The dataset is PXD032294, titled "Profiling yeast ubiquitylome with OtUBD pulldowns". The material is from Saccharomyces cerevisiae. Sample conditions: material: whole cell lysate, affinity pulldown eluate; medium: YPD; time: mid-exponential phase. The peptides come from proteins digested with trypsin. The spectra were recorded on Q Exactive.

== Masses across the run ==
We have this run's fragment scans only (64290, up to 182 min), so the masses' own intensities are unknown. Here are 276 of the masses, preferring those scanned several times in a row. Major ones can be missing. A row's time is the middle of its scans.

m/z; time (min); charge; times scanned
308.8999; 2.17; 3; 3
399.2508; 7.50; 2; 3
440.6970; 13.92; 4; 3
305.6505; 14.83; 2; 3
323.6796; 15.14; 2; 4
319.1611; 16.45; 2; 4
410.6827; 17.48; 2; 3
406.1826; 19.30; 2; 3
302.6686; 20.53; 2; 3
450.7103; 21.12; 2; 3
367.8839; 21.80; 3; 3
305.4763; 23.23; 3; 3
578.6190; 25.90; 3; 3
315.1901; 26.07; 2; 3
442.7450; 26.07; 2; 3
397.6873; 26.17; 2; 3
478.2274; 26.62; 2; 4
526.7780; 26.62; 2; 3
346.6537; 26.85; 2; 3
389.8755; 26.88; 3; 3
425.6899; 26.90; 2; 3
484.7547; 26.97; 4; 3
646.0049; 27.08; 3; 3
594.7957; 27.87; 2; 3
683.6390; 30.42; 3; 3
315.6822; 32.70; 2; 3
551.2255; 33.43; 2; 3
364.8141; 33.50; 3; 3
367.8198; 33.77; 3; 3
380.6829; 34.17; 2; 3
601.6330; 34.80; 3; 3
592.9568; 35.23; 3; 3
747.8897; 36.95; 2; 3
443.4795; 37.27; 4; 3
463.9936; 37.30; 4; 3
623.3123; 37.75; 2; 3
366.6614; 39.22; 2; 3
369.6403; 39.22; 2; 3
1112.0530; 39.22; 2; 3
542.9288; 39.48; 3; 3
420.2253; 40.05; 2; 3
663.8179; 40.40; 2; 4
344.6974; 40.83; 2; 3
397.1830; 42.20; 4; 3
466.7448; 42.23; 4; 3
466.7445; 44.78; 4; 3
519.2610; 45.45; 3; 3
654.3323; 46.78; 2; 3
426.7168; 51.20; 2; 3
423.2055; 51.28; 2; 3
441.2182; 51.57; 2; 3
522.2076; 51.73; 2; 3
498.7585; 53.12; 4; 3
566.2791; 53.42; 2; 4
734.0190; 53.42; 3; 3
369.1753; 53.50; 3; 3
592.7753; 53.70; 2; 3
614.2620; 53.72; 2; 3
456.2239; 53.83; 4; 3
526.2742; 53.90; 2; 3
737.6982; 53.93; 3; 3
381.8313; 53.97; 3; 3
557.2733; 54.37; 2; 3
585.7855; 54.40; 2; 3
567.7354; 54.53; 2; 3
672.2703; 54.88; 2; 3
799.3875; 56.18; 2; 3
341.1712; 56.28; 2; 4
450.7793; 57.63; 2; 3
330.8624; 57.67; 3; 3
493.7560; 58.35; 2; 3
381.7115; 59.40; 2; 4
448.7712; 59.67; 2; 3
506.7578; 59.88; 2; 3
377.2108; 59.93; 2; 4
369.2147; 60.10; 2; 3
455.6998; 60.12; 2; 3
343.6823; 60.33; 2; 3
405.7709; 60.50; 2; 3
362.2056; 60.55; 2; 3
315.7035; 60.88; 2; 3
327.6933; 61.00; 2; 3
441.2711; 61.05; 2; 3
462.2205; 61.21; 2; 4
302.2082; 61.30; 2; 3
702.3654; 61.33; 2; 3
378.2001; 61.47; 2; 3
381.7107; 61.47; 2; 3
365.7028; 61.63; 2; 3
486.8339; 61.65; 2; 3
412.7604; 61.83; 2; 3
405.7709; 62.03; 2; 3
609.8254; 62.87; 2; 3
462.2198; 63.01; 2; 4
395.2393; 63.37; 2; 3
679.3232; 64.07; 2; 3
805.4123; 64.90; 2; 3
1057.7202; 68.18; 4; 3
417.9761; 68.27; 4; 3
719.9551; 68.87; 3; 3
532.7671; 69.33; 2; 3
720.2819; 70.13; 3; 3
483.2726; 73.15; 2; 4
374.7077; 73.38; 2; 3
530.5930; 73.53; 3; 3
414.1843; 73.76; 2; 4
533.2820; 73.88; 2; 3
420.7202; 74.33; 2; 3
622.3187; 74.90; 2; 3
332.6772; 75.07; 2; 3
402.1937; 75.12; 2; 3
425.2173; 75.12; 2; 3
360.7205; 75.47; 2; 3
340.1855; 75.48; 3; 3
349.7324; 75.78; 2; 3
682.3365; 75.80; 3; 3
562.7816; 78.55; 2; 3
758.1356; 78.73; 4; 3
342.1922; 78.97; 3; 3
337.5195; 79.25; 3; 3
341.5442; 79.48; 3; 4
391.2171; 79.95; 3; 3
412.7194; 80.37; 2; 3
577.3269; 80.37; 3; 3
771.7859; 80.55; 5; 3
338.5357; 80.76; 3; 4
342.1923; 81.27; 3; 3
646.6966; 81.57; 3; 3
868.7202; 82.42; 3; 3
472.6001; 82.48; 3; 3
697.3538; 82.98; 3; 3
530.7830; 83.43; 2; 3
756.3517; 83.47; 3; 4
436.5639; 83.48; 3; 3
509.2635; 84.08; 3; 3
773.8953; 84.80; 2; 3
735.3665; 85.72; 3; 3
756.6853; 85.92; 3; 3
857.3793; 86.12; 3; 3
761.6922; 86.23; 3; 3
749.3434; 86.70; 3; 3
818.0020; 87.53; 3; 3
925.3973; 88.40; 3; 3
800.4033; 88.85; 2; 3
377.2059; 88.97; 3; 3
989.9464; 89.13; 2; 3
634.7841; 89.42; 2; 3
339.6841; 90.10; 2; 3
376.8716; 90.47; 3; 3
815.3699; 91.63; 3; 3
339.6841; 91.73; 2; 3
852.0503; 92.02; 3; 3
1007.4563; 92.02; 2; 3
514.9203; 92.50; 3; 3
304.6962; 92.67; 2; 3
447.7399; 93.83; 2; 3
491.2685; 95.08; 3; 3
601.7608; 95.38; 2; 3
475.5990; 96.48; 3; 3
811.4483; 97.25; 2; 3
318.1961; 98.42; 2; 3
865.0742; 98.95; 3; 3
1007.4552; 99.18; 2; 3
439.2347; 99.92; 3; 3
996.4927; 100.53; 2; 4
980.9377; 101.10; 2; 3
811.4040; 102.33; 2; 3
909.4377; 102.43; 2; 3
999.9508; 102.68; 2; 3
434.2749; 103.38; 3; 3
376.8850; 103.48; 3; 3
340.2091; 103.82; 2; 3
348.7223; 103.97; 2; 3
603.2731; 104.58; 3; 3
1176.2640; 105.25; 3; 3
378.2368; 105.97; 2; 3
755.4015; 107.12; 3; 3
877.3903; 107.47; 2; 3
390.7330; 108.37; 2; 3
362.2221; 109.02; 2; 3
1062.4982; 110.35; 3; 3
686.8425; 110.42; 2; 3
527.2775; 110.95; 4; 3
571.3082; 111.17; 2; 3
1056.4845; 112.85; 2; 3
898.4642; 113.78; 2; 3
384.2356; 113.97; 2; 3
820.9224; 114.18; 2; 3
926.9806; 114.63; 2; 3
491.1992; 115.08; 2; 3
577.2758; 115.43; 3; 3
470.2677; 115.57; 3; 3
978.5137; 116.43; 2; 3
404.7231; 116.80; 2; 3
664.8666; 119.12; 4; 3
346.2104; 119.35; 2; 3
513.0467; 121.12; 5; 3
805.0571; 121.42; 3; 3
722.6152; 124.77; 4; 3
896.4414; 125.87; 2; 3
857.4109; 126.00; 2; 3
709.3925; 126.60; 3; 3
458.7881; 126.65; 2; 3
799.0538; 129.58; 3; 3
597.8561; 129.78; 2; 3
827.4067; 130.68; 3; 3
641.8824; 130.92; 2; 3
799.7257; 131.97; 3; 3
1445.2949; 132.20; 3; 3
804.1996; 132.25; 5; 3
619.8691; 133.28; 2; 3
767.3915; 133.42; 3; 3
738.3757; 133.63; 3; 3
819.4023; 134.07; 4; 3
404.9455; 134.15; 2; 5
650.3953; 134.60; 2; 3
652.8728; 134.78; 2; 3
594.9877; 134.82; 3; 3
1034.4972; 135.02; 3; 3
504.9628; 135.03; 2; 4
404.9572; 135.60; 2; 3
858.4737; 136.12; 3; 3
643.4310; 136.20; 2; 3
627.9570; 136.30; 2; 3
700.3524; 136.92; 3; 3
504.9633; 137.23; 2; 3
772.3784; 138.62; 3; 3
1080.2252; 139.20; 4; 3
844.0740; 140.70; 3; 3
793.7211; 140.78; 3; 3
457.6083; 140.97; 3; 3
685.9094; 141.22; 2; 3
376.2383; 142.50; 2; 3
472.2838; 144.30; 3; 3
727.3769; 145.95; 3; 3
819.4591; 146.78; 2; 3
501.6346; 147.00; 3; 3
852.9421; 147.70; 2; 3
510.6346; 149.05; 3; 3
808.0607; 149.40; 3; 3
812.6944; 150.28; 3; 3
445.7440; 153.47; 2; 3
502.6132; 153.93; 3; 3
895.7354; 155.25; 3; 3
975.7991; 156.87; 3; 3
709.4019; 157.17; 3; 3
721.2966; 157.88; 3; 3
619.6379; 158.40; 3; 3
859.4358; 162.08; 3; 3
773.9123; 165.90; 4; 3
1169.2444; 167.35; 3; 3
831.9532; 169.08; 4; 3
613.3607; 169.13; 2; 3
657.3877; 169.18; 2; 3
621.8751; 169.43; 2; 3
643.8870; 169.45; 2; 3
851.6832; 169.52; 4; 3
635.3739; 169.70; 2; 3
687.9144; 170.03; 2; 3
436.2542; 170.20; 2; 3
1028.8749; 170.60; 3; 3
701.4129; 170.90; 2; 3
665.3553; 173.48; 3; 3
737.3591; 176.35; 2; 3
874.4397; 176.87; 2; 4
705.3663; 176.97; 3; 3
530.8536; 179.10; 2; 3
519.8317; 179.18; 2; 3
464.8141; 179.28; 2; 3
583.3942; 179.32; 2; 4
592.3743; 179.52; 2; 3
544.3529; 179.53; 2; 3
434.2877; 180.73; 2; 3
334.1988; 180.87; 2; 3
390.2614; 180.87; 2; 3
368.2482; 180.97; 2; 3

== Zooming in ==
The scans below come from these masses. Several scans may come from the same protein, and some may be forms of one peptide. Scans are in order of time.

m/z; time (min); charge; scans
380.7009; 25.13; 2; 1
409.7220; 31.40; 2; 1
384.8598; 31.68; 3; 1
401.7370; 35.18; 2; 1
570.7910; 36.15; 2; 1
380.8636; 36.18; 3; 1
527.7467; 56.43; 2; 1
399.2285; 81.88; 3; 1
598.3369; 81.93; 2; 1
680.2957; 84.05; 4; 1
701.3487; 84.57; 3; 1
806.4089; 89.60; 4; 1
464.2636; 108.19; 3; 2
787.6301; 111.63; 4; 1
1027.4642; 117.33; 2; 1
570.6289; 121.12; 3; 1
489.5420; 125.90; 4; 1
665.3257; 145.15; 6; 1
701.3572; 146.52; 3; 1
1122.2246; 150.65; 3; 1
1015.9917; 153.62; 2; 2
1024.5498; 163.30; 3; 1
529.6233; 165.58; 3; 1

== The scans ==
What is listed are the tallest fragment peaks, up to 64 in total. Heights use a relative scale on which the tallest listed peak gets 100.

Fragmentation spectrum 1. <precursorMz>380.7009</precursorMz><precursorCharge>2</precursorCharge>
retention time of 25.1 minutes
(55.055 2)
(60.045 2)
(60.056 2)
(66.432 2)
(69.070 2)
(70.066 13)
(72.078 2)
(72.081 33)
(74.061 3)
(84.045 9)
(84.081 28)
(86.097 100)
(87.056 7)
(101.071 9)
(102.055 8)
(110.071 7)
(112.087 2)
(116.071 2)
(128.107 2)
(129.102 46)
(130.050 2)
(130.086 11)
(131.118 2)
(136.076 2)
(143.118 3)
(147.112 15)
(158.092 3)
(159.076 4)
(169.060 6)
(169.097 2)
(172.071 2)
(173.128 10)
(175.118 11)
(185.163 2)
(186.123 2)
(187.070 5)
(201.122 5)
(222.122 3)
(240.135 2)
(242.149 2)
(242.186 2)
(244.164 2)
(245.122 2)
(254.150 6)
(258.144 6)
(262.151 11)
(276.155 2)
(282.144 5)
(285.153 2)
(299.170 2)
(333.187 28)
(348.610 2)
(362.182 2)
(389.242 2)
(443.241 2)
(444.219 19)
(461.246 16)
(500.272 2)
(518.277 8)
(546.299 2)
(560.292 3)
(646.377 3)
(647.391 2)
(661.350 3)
Suggested sequence: EGLQASR
Certainty: very high
Protein: Probable phospholipid-transporting ATPase DNF3 (DNF3, Q12674)
Marked peaks:
86.10 → immonium L/I
333.19 → y3+
444.22 → y4-NH3+
461.25 → y4+
175.12 → y1+
262.15 → y2+
84.05 → immonium E-H2O
101.07 → immonium Q
102.06 → a1+
169.06 → b2-H2O+
187.07 → b2+
282.14 → b3-H2O+
159.08 → a2+
222.12 → y4-H2O++
158.09 → y1-NH3+
245.12 → y2-NH3+
299.17 → int. GLQ
60.05 → immonium S
242.15 → int. LQ
112.09 → immonium R-NH3

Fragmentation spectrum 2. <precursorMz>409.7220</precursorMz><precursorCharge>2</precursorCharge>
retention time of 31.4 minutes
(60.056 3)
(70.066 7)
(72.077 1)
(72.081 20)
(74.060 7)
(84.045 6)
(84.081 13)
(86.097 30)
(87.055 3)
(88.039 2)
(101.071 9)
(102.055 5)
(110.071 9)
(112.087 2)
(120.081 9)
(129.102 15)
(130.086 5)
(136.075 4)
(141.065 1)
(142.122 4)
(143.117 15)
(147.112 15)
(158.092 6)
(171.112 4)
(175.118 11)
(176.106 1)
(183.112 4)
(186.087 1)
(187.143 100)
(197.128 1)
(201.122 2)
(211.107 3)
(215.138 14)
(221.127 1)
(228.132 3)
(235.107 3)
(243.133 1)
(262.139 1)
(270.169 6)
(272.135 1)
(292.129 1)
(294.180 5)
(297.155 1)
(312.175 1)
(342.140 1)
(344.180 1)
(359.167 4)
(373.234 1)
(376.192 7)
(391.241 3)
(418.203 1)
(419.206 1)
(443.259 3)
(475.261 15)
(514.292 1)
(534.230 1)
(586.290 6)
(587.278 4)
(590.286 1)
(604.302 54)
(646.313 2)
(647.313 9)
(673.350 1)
Suggested sequence: TIEVSNR
Certainty: very high
Protein: Tricalbin-2 (TCB2, P48231)
Marked peaks:
187.14 → a2+
604.30 → y5+
86.10 → immonium L/I
72.08 → immonium V
475.26 → y4+
215.14 → b2+
175.12 → y1+
74.06 → a1+
376.19 → y3+
158.09 → y1-NH3+
586.29 → y5-H2O+
84.05 → immonium E-H2O
102.06 → immonium E
587.28 → y5-NH3+
359.17 → y3-NH3+
87.06 → immonium N
112.09 → immonium R-NH3
243.13 → int. IE
197.13 → b2-H2O+
344.18 → b3+
272.14 → y2-NH3+

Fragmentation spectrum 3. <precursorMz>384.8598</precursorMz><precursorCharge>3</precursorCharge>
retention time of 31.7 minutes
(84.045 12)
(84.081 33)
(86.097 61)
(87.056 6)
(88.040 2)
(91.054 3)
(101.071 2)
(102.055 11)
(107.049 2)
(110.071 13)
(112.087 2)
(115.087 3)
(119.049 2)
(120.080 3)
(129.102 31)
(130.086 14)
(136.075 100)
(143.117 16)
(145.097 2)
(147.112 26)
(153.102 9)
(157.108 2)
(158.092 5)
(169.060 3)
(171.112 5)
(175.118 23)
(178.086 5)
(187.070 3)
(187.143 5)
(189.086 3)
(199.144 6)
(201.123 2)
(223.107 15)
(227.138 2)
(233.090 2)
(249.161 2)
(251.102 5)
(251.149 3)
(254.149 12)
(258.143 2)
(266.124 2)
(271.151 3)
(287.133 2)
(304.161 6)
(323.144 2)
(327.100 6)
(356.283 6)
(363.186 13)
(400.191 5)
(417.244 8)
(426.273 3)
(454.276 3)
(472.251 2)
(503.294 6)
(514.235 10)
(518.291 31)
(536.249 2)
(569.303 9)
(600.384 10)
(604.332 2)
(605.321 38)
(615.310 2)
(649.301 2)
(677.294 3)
Suggested sequence: RNENYISEK
Certainty: very high
Protein: Ribosome quality control complex subunit 2 (RQC2, Q12532)
Marked peaks:
136.08 → immonium Y
86.10 → immonium L/I
84.08 → immonium K-NH3
129.10 → y1-H2O+
147.11 → y1+
130.09 → y1-NH3+
363.19 → y3+
84.05 → immonium E-H2O
102.06 → immonium E
514.24 → b4+
87.06 → immonium N
400.19 → b3+
677.29 → b5+
271.15 → b2+
649.30 → a5+
112.09 → immonium R-NH3
258.14 → y2-H2O+

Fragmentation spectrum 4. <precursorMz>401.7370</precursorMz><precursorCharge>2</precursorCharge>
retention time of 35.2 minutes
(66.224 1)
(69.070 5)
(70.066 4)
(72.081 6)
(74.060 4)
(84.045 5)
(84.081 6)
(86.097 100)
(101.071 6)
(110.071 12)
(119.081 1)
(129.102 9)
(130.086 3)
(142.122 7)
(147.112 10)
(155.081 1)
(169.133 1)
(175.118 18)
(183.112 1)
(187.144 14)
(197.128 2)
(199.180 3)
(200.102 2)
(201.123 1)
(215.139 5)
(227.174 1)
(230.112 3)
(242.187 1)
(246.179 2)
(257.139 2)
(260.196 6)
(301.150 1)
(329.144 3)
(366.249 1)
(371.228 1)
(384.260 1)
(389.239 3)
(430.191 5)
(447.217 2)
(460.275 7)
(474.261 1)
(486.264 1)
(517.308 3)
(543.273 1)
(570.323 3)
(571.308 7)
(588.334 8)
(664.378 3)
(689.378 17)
Suggested sequence: ITQAEIK
Certainty: very high
Protein: Ribosome assembly protein SQT1 (SQT1, P35184)
Marked peaks:
86.10 → immonium L/I
689.38 → y6+
187.14 → a2+
147.11 → y1+
129.10 → y1-H2O+
588.33 → y5+
571.31 → y5-NH3+
460.28 → y4+
84.08 → immonium K-NH3
260.20 → y2+
101.07 → immonium Q
84.05 → immonium E-H2O
430.19 → int. TQAE
215.14 → b2+
74.06 → immonium T
130.09 → y1-NH3+
230.11 → int. TQ
570.32 → y5-H2O+
329.14 → int. QAE
389.24 → y3+
200.10 → int. QA
197.13 → b2-H2O+
301.15 → int. TQA
371.23 → y3-H2O+
242.19 → y2-H2O+
543.27 → b5+

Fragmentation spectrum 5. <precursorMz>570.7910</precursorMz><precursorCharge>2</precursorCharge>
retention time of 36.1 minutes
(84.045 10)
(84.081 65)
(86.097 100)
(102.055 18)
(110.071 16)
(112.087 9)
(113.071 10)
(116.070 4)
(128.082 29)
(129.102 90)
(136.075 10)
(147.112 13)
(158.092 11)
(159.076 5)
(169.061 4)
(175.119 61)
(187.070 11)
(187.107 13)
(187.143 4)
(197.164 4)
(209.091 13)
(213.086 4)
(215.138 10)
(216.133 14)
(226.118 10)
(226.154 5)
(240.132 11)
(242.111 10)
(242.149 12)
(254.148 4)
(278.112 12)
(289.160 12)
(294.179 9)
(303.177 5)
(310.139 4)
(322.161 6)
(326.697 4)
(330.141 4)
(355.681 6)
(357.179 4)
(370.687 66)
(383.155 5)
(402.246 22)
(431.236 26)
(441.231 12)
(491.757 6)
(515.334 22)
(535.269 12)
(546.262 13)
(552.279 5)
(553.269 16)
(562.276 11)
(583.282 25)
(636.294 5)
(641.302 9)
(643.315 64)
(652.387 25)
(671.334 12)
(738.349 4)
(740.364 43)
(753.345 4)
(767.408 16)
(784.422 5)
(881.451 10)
Suggested sequence: ASTNDHILNR
Certainty: very high
Protein: Nucleoporin NUP145 (NUP145, P49687)
Marked peaks:
86.10 → immonium L/I
175.12 → y1+
652.39 → y5+
402.25 → y3+
515.33 → y4+
767.41 → y6+
110.07 → immonium H
441.23 → y7++
289.16 → y2+
535.27 → y9++
158.09 → y1-NH3+
562.28 → precursor-NH3++
881.45 → y7+
242.11 → b3-H2O+
112.09 → immonium R-NH3
491.76 → y8++
159.08 → b2+
326.70 → y5++

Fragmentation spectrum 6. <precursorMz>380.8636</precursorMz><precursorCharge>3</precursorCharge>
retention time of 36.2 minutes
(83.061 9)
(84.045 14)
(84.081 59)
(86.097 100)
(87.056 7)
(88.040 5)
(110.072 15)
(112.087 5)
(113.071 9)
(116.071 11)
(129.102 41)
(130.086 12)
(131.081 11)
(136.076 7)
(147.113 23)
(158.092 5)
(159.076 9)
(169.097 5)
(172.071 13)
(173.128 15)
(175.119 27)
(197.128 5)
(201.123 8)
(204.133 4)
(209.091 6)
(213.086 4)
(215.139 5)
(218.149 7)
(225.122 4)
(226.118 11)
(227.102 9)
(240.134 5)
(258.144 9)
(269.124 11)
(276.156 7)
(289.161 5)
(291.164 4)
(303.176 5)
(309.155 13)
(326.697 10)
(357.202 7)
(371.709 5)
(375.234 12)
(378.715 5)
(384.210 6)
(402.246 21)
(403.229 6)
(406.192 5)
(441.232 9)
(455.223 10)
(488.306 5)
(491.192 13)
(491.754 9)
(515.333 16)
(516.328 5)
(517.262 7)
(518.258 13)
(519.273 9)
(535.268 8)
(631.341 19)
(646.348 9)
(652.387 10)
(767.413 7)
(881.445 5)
The same neutral mass as scan 5, in a different charge state and at about the same time. Recurring here: scan 5's y4+, y5+, y5++, y6+, y7+, y7++, y8++ and y9++.
Suggested sequence: ASTNDHILNR
Certainty: very high
Protein: Nucleoporin NUP145 (NUP145, P49687)
Marked peaks:
86.10 → immonium L/I
175.12 → y1+
402.25 → y3+
515.33 → y4+
110.07 → immonium H
131.08 → a2+
652.39 → y5+
326.70 → y5++
441.23 → y7++
159.08 → b2+
491.75 → y8++
535.27 → y9++
87.06 → immonium N
767.41 → y6+
384.21 → y6++
112.09 → immonium R-NH3
158.09 → y1-NH3+
881.45 → y7+
88.04 → immonium D
289.16 → y2+

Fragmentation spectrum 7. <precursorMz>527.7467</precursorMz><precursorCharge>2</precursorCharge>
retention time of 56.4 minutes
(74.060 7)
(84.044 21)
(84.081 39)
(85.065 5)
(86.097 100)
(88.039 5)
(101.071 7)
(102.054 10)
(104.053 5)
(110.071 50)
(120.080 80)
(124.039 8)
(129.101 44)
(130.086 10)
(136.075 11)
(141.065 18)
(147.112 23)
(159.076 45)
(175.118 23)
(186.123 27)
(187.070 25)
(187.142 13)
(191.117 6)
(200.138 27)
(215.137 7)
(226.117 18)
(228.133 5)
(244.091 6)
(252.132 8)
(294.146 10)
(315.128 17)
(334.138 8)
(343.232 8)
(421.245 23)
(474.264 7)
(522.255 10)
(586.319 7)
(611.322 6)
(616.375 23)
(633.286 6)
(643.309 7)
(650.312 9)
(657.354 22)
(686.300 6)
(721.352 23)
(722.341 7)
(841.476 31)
Suggested sequence: GEFAQDLM(+15.99)K
Certainty: very high
Protein: Nucleoporin NUP145 (NUP145, P49687)
Marked peaks:
86.10 → immonium L/I
120.08 → immonium F
159.08 → a2+
129.10 → y1-H2O+
84.08 → immonium K-NH3
187.07 → b2+
147.11 → y1+
721.35 → y6+
657.35 → y6-CH4SO+
84.04 → immonium E-H2O
315.13 → int. AQD
102.05 → immonium E
130.09 → y1-NH3+
294.15 → y2+
522.26 → y4+
650.31 → y5+
343.23 → y3-CH4SO+
334.14 → b3+
586.32 → y5-CH4SO+
101.07 → immonium Q
633.29 → y5-NH3+
244.09 → int. QD
104.05 → immonium M
88.04 → immonium D

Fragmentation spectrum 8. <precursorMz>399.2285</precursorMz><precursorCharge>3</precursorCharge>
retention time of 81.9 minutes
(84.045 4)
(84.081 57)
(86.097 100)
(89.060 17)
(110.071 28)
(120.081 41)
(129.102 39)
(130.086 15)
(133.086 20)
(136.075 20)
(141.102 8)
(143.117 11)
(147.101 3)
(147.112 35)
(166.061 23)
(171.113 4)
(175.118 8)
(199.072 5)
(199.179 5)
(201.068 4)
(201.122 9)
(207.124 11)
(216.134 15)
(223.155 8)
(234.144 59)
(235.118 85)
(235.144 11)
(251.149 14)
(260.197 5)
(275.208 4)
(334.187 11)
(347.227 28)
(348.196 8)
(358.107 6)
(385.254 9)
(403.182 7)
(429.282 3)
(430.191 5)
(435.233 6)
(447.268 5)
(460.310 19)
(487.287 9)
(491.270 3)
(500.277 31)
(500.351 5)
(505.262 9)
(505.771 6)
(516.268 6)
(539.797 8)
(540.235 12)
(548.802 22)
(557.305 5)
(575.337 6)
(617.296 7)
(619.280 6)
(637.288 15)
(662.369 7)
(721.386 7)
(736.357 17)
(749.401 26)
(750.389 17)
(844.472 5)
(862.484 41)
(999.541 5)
Suggested sequence: VPHLSSDLLSK
Certainty: very high
Protein: Ribosome quality control complex subunit 2 (RQC2, Q12532)
Marked peaks:
86.10 → immonium L/I
235.12 → int. PH
234.14 → y2+
84.08 → immonium K-NH3
862.48 → y8+
129.10 → y1-H2O+
147.11 → y1+
500.28 → y9++
110.07 → immonium H
347.23 → y3+
749.40 → y7+
548.80 → y10++
460.31 → y4+
736.36 → b7+
637.29 → int. PHLSSD
130.09 → y1-NH3+
216.13 → y2-H2O+
251.15 → int. HL
334.19 → b3+
207.12 → int. PH-CO
201.12 → int. LS
223.16 → int. HL-CO
539.80 → y10-H2O++
662.37 → y6+
403.18 → int. LSSD
575.34 → y5+
435.23 → int. PHLS
844.47 → y8-H2O+
999.54 → y9+
447.27 → b4+
491.27 → y9-H2O++

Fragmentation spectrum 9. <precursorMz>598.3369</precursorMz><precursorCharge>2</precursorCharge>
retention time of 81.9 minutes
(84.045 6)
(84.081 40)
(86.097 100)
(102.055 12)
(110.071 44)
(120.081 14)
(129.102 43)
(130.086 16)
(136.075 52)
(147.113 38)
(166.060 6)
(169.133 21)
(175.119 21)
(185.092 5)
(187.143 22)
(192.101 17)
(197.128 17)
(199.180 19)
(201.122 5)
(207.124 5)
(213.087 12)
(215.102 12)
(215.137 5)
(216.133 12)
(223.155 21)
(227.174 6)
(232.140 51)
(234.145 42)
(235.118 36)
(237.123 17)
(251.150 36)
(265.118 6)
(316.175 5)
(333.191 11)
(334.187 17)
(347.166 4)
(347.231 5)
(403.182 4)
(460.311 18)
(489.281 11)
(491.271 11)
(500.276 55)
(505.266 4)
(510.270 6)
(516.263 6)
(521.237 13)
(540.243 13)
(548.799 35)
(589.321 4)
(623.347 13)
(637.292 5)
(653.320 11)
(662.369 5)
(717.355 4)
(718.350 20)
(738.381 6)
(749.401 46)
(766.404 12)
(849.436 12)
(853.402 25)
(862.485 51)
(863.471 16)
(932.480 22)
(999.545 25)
Same neutral mass as scan 8, at another charge and at about the same time. Shared peaks include scan 8's y3+, y4+, y6+, y7+, y8+, y9+, y9++ and y10++.
Suggested sequence: VPHLSSDLLSK
Certainty: very high
Protein: Ribosome quality control complex subunit 2 (RQC2, Q12532)
Marked peaks:
86.10 → immonium L/I
500.28 → y9++
862.49 → y8+
749.40 → y7+
110.07 → immonium H
129.10 → y1-H2O+
234.15 → y2+
84.08 → immonium K-NH3
147.11 → y1+
251.15 → int. HL
235.12 → int. PH
548.80 → y10++
999.55 → y9+
169.13 → a2+
223.16 → int. HL-CO
718.35 → b7-H2O+
199.18 → int. LL-CO
460.31 → y4+
197.13 → b2+
334.19 → b3+
130.09 → y1-NH3+
849.44 → b8+
216.13 → y2-H2O+
491.27 → y9-H2O++
227.17 → int. LL
316.18 → b3-H2O+
662.37 → y6+
347.23 → y3+
637.29 → int. PHLSSD
207.12 → int. PH-CO
201.12 → int. LS
403.18 → int. LSSD

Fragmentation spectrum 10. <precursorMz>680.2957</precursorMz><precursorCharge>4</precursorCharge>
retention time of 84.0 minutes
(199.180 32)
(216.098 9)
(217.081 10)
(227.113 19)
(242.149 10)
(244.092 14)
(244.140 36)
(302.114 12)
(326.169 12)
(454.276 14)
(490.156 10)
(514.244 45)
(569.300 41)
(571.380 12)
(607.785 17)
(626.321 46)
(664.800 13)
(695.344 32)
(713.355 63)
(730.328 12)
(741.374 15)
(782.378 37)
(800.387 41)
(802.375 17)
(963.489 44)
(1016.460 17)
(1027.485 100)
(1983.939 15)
Suggested sequence: SRPLDGSSTDNEMDWPQEHEM(+15.99)IK
Certainty: high
Protein: Ribosome quality control complex subunit 2 (RQC2, Q12532)
Marked peaks:
1027.49 → y8+
713.36 → b7+
626.32 → b6+
514.24 → y8++
963.49 → y8-CH4SO+
569.30 → b5+
800.39 → b8+
782.38 → b8-H2O+
244.14 → b2+
695.34 → b7-H2O+
227.11 → b2-NH3+
802.38 → y6+
1016.46 → b10+
454.28 → b4+
244.09 → int. NE
664.80 → y10++
302.11 → int. DW
326.17 → int. PLD
490.16 → int. DNEM
217.08 → int. TD
216.10 → int. NE-CO

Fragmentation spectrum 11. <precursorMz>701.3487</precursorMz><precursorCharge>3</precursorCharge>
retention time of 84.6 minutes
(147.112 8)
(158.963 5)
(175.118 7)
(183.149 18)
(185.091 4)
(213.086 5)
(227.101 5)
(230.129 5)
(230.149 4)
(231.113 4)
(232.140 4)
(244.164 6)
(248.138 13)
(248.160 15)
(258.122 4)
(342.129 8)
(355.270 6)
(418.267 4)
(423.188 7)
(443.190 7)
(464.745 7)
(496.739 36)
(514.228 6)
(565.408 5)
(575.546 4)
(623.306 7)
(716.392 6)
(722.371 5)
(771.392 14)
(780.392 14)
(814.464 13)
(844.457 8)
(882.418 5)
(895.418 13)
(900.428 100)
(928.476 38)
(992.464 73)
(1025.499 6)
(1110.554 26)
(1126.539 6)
Suggested sequence: KLLN(+0.98)GDEEPLPDM(+15.99)NTGITK
Certainty: high
Protein: Tricalbin-2 (TCB2, P48231)
Marked peaks:
900.43 → b8+
992.46 → y9+
928.48 → y9-CH4SO+
496.74 → y9++
1110.55 → b10+
248.16 → y2+
771.39 → b7+
780.39 → y7+
895.42 → y8+
147.11 → y1+
355.27 → b3+
716.39 → y7-CH4SO+
227.10 → int. EP
882.42 → b8-H2O+
213.09 → int. PD
230.15 → y2-H2O+
418.27 → y4+
185.09 → int. PD-CO

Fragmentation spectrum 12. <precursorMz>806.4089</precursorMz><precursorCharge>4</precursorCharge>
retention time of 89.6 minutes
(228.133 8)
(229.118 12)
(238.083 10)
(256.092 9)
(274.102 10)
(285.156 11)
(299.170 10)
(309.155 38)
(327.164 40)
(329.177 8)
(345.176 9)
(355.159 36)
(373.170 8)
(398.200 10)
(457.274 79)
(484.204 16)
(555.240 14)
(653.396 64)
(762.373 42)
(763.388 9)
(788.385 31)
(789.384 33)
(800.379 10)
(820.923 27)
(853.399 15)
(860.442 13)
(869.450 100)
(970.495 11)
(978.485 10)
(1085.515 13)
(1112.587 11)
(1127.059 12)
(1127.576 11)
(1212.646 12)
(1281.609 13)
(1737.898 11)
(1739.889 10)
Suggested sequence: EGSVEAINAVNNSSLPN(+0.98)GKEVSDEKPVPGGVK
Certainty: moderate
Protein: UBP3-associated protein BRE5 (BRE5, P53741), if the peptide is right
Marked peaks:
869.45 → y17++
457.27 → y5+
653.40 → y7+
355.16 → b4-H2O+
820.92 → y16++
484.20 → b5-H2O+
853.40 → b9-H2O+
555.24 → b6-H2O+
860.44 → y17-H2O++
229.12 → int. VE
1127.06 → y22++
1112.59 → y11+
1737.90 → y17+
285.16 → int. NAV
274.10 → b3+
299.17 → int. AIN
398.20 → int. PN(+0.98)GK
800.38 → b8+
345.18 → a4+
256.09 → b3-H2O+
228.13 → int. IN
373.17 → b4+

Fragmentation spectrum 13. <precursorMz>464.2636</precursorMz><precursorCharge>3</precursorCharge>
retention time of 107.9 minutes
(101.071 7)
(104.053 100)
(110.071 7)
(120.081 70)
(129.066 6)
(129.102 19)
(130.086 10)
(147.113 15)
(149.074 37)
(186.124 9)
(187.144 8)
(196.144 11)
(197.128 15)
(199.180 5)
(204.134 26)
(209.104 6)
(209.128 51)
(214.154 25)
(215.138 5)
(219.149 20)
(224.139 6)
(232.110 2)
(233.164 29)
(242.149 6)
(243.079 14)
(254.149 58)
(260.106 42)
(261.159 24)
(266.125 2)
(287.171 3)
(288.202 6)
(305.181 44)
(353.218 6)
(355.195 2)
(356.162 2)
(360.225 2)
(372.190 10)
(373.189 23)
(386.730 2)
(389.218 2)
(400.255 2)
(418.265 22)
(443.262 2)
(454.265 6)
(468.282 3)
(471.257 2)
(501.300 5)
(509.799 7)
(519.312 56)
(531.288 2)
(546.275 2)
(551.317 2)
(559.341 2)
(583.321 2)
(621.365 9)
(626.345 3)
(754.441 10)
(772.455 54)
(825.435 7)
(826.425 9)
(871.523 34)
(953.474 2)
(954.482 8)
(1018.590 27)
Suggested sequence: unidentified

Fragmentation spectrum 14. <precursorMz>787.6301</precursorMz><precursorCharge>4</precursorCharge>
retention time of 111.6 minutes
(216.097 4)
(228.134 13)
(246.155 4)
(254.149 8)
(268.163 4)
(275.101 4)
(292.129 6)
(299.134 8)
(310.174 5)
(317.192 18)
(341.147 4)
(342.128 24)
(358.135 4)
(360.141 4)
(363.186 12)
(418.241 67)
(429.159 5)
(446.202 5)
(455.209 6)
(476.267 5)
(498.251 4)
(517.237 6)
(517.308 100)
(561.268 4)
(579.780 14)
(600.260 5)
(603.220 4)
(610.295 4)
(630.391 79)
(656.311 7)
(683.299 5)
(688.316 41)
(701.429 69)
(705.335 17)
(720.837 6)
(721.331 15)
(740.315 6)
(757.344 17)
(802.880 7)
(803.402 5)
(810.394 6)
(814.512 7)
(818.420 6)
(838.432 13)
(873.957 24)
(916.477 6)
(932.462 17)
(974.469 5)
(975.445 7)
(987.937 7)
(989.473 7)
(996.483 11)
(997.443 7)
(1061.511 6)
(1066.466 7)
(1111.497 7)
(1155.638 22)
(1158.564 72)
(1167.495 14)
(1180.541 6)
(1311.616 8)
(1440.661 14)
Suggested sequence: KTHNESIGEDSIEYQSSSPDELALVTAAR
Certainty: high
Protein: Probable phospholipid-transporting ATPase DNF3 (DNF3, Q12674)
Marked peaks:
517.31 → y5+
630.39 → y6+
701.43 → y7+
418.24 → y4+
342.13 → int. PDE
1155.64 → y11+
317.19 → y3+
1167.50 → b21++
1440.66 → b13+
996.48 → b9+
1311.62 → b12+
656.31 → b12++
987.94 → b18-H2O++
814.51 → y8+
1111.50 → b10+
292.13 → int. YQ
720.84 → b13++
455.21 → int. PDEL
429.16 → int. SPDE
610.30 → b5+
216.10 → int. QS
246.16 → y2+
Probably co-isolated: NITNDQAPSNFPENLNDLSEK (3+), giving b2+ 228.13, y3+ 363.19, y4+ 476.27, y6+ 705.34, b7+ 757.34, y7+ 818.42, y8+ 932.46, y9+ 1061.51, y10+ 1158.56

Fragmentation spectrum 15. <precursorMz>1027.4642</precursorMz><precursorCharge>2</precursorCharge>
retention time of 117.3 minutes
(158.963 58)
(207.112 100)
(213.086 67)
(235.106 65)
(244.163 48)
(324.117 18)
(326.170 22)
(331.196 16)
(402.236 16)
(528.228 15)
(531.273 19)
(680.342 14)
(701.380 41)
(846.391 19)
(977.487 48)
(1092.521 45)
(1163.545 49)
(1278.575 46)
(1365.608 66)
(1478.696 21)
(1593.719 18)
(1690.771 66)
Suggested sequence: AYEPDLSDADFEGIEASPK
Certainty: very high
Protein: Nucleoporin NUP145 (NUP145, P49687)
Marked peaks:
207.11 → a2+
213.09 → int. PD
1365.61 → y13+
1690.77 → y16+
235.11 → b2+
1163.55 → y11+
977.49 → y9+
244.16 → y2+
1278.58 → y12+
1092.52 → y10+
701.38 → y7+
326.17 → int. PDL
1478.70 → y14+
531.27 → y5+
1593.72 → y15+
402.24 → y4+
331.20 → y3+
528.23 → int. PDLSD

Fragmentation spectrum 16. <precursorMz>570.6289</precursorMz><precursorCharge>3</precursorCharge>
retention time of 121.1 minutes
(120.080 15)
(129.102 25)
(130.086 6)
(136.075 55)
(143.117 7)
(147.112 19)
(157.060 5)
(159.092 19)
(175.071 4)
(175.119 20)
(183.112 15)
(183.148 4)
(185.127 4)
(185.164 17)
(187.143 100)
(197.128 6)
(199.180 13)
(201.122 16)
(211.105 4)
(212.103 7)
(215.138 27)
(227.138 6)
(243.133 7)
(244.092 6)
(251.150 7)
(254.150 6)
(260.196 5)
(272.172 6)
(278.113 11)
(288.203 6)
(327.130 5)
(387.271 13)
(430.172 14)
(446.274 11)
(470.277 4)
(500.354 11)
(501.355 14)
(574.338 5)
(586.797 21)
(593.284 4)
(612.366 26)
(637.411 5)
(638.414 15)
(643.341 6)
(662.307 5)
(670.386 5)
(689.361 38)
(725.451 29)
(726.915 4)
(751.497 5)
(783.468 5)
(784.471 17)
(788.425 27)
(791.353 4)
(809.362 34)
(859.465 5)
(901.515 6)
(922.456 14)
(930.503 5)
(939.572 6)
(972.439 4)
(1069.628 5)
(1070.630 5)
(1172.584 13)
Suggested sequence: KAEYTSELVNEWIK
Certainty: very high
Protein: Ribosome quality control complex subunit 2 (RQC2, Q12532)
Marked peaks:
136.08 → immonium Y
689.36 → y5+
809.36 → b7+
788.43 → y6+
129.10 → y1-H2O+
159.09 → immonium W
147.11 → y1+
183.11 → b2-NH3+
922.46 → b8+
430.17 → int. NEW
446.27 → y3+
130.09 → y1-NH3+
901.52 → y7+
260.20 → y2+
662.31 → b6-H2O+
791.35 → b7-H2O+
593.28 → b5+

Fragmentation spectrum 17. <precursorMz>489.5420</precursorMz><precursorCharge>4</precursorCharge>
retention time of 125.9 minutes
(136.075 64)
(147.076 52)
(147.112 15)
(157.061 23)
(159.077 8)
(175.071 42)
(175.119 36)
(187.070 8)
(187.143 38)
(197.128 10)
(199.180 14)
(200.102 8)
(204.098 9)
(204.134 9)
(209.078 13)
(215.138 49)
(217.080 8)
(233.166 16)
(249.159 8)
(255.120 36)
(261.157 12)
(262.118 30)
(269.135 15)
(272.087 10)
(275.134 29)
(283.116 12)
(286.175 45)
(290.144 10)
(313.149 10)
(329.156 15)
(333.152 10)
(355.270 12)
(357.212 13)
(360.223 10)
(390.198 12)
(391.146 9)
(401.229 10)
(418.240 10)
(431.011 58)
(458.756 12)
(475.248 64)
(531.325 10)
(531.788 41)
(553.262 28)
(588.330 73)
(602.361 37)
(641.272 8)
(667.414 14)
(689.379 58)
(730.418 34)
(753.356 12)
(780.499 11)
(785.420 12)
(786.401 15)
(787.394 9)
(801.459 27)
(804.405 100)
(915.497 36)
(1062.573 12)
Suggested sequence: LKIPSQLIFNAQALKDR
Certainty: very high
Protein: Nucleoporin NUP145 (NUP145, P49687)
Marked peaks:
588.33 → y10++
531.79 → y9++
602.36 → y5+
175.12 → y1+
915.50 → y8+
730.42 → y6+
801.46 → y7+
667.41 → b6+
357.21 → int. LKD
355.27 → b3+
1062.57 → y9+
780.50 → b7+
531.33 → y4+
418.24 → y3+
290.14 → y2+
313.15 → int. PSQ
401.23 → y7++

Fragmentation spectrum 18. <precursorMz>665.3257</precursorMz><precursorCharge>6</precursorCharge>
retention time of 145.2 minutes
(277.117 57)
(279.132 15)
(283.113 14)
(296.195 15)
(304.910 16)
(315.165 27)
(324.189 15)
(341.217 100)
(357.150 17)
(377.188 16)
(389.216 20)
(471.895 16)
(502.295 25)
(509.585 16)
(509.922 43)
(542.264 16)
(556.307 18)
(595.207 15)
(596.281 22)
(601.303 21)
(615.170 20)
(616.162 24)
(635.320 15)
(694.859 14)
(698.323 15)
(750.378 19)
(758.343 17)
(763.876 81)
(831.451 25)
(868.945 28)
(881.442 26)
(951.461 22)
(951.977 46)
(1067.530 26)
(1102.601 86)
Suggested sequence: HTDSVFAIGHHPNLPLVC(+45.99)TGGGDNLAHLWTSHSQPPK
Certainty: high
Protein: Ribosome assembly protein SQT1 (SQT1, P35184)
Marked peaks:
341.22 → y3+
763.88 → b14++
868.95 → b16++
1067.53 → y9+
881.44 → y8+
951.46 → y18++
389.22 → int. FAIG
556.31 → y5+
758.34 → b7+
471.90 → b13+++
509.59 → b14+++
324.19 → y3-NH3+
698.32 → b13-H2O++
694.86 → y12++

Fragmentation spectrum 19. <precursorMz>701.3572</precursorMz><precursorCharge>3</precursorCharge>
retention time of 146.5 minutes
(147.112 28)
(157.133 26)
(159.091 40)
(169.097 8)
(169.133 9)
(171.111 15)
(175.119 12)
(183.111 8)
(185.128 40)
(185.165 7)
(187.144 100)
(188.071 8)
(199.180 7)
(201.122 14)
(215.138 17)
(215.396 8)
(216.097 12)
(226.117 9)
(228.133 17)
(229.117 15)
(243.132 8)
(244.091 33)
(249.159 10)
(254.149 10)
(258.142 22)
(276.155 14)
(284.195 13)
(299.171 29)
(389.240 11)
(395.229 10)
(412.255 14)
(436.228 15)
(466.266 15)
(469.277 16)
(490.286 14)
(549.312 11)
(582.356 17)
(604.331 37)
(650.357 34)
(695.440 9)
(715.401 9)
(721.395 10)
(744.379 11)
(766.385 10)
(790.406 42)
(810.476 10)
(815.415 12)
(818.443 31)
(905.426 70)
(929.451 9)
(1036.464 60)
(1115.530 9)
Suggested sequence: LAVQGLIDQQMDWNTIEK
Certainty: very high
Protein: Ribosome quality control complex subunit 2 (RQC2, Q12532)
Marked peaks:
187.14 → int. TI-CO
905.43 → y7+
1036.46 → y8+
790.41 → y6+
159.09 → immonium W
185.13 → b2+
604.33 → y5+
244.09 → int. DQ
299.17 → int. AVQ
147.11 → y1+
157.13 → a2+
258.14 → y2-H2O+
215.14 → int. TI
582.36 → b6+
228.13 → int. VQ
469.28 → b5+
229.12 → int. ID
171.11 → int. AV
490.29 → y4+
412.26 → b4+
276.16 → y2+
201.12 → int. ID-CO
284.20 → b3+
216.10 → int. NT
389.24 → y3+
395.23 → b4-NH3+
810.48 → b8+
695.44 → b7+
243.13 → int. IE

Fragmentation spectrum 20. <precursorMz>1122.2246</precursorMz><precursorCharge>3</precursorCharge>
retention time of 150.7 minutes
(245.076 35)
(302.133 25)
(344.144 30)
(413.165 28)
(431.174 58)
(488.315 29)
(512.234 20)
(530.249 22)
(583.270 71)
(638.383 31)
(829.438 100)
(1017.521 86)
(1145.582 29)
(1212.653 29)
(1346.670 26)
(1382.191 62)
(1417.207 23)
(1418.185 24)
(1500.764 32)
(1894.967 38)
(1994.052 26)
Suggested sequence: SVDEVAAFSNSYVVSGHLNQLQSTPEDLLSR with an M+2 precursor
Certainty: high
Alternatives: SVDEVAAFSN(+0.98)SYVVSGHLNQLQSTPEDLLSR with an M+1 precursor - very low
The 1 Da shift has two readings: isotope or deamidation.
Protein: Probable ERAD-associated E3 ubiquitin-protein ligase ASI1 (ASI3, P53983)
Marked peaks for the first candidate:
829.44 → y7+
1017.52 → y9+
583.27 → b6-H2O+
431.17 → b4+
1894.97 → y17+
245.08 → int. DE
1500.76 → y13+
344.14 → int. VDE
488.32 → y4+
1145.58 → y10+
413.17 → b4-H2O+
1994.05 → y18+
302.13 → b3+
1417.21 → y26++
530.25 → b5+
512.23 → b5-H2O+

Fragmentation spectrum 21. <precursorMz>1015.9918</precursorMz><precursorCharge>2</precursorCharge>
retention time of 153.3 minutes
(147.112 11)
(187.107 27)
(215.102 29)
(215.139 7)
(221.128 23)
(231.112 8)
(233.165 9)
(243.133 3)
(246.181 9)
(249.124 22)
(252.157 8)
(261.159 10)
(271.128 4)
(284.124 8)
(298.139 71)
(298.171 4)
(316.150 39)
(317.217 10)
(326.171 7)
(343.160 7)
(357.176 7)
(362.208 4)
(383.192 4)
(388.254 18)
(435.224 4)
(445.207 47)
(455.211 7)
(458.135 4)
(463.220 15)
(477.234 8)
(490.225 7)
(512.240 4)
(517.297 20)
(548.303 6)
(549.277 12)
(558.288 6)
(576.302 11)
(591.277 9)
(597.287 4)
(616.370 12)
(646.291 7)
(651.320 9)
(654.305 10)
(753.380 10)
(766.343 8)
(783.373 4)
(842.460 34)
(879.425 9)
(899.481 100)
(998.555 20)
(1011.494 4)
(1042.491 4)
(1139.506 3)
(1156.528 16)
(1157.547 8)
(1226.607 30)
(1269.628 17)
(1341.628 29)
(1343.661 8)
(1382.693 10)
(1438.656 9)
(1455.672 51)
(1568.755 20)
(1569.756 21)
Suggested sequence: LENYEILNYIDFNSQR
Certainty: high
Protein: Probable phospholipid-transporting ATPase DNF3 (DNF3, Q12674)
Marked peaks:
1269.63 → y10+
1156.53 → y9+
1382.69 → y11+
651.32 → y5+
879.43 → y7+
766.34 → y6+
215.14 → a2+
357.18 → b3+
1042.49 → y8+
1139.51 → y9-NH3+
243.13 → b2+

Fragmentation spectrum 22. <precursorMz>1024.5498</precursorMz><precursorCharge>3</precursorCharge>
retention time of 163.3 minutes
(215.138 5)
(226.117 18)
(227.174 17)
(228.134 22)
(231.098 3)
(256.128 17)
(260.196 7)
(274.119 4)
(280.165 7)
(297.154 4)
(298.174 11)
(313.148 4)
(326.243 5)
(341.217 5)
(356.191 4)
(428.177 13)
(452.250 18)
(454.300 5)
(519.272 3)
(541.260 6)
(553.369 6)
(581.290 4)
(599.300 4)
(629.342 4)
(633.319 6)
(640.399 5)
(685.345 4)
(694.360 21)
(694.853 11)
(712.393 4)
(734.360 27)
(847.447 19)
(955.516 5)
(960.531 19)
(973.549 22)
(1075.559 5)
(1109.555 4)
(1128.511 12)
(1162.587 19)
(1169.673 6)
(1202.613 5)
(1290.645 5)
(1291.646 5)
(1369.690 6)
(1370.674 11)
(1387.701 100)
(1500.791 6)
Suggested sequence: LLVQVSWFPVTATELPQSDLITNSGDLK
Certainty: very high
Protein: Tricalbin-2 (TCB2, P48231)
Marked peaks:
1387.70 → y13+
734.36 → y7+
973.55 → b8+
228.13 → int. VQ
694.36 → y13++
847.45 → y8+
960.53 → y9+
1162.59 → y11+
226.12 → int. PQ
227.17 → b2+
428.18 → int. PQSD
298.17 → int. PVT
1370.67 → y13-NH3+
280.17 → int. PVT-H2O
260.20 → y2+
553.37 → b5+
1500.79 → y14+
633.32 → y6+
1369.69 → y13-H2O+
1169.67 → b10+
541.26 → int. PQSDL
454.30 → b4+
640.40 → b6+
215.14 → int. IT
1075.56 → y10+
1291.65 → y12+ isotope
1290.65 → y12+
326.24 → b3+
341.22 → int. LVQ
274.12 → int. SW
313.15 → int. PQS
685.35 → y13-H2O++
599.30 → int. PVTATE
519.27 → y5+
231.10 → int. TE

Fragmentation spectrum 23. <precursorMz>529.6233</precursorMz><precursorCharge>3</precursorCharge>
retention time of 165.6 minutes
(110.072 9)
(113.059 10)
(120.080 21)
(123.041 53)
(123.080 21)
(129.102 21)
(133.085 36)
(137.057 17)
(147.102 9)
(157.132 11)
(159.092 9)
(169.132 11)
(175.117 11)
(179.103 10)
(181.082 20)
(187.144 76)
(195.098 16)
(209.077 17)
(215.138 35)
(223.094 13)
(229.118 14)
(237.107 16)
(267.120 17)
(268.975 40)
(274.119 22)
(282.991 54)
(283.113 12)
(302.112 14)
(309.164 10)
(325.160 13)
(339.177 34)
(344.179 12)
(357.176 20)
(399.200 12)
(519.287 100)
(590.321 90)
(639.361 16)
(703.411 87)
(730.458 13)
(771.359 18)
Suggested sequence: DWVEQLILAGSSLR
Certainty: high
Protein: Nucleoporin NUP145 (NUP145, P49687)
Marked peaks:
519.29 → y5+
590.32 → y6+
703.41 → y7+
274.12 → a2+
357.18 → int. VEQ
771.36 → b6+
302.11 → b2+
175.12 → y1+
159.09 → immonium W

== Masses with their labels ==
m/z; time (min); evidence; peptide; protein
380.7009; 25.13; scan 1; EGLQASR; DNF3
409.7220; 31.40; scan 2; TIEVSNR; TCB2
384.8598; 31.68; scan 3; RNENYISEK; RQC2
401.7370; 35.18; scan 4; ITQAEIK; SQT1
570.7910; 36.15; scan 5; ASTNDHILNR; NUP145
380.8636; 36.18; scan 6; ASTNDHILNR; NUP145
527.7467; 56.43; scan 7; GEFAQDLM(+15.99)K; NUP145
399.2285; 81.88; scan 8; VPHLSSDLLSK; RQC2
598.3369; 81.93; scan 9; VPHLSSDLLSK; RQC2
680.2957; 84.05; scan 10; SRPLDGSSTDNEMDWPQEHEM(+15.99)IK; RQC2
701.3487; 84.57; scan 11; KLLN(+0.98)GDEEPLPDM(+15.99)NTGITK; TCB2
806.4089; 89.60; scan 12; EGSVEAINAVNNSSLPN(+0.98)GKEVSDEKPVPGGVK (uncertain); BRE5, if the peptide is right
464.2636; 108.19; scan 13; no label; -
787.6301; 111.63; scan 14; KTHNESIGEDSIEYQSSSPDELALVTAAR; DNF3
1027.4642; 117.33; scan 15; AYEPDLSDADFEGIEASPK; NUP145
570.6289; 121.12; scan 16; KAEYTSELVNEWIK; RQC2
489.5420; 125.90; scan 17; LKIPSQLIFNAQALKDR; NUP145
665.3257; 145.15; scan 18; HTDSVFAIGHHPNLPLVC(+45.99)TGGGDNLAHLWTSHSQPPK; SQT1
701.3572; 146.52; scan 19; LAVQGLIDQQMDWNTIEK; RQC2
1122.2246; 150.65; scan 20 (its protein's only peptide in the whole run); SVDEVAAFSNSYVVSGHLNQLQSTPEDLLSR with an M+2 precursor; ASI3 (rests on one peptide)
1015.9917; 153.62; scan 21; LENYEILNYIDFNSQR; DNF3
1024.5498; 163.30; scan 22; LLVQVSWFPVTATELPQSDLITNSGDLK; TCB2
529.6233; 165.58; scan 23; DWVEQLILAGSSLR; NUP145

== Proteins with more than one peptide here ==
- Scans 1, 14 and 21: 3 peptides of Probable phospholipid-transporting ATPase DNF3 (DNF3, Q12674). These scans cover residues 745-773, 802-817 and 1250-1256 of its 1656 residues.
- Scans 2, 11 and 22: 3 peptides of Tricalbin-2 (TCB2, P48231). These scans cover residues 506-524, 959-986 and 1039-1045 of its 1178 residues.
- Scans 3, 8, 9, 10, 16 and 19: 5 peptides of Ribosome quality control complex subunit 2 (RQC2, Q12532). These scans cover residues 173-186, 228-238, 289-297, 404-421 and 976-998 of its 1038 residues.
- Scans 4 and 18: 2 peptides of Ribosome assembly protein SQT1 (SQT1, P35184). These scans cover residues 64-100 and 244-250 of its 431 residues.
- Scans 5, 6, 7, 15, 17 and 23: 5 peptides of Nucleoporin NUP145 (NUP145, P49687). These scans cover residues 673-691, 697-710, 1126-1152 and 1304-1312 of its 1317 residues.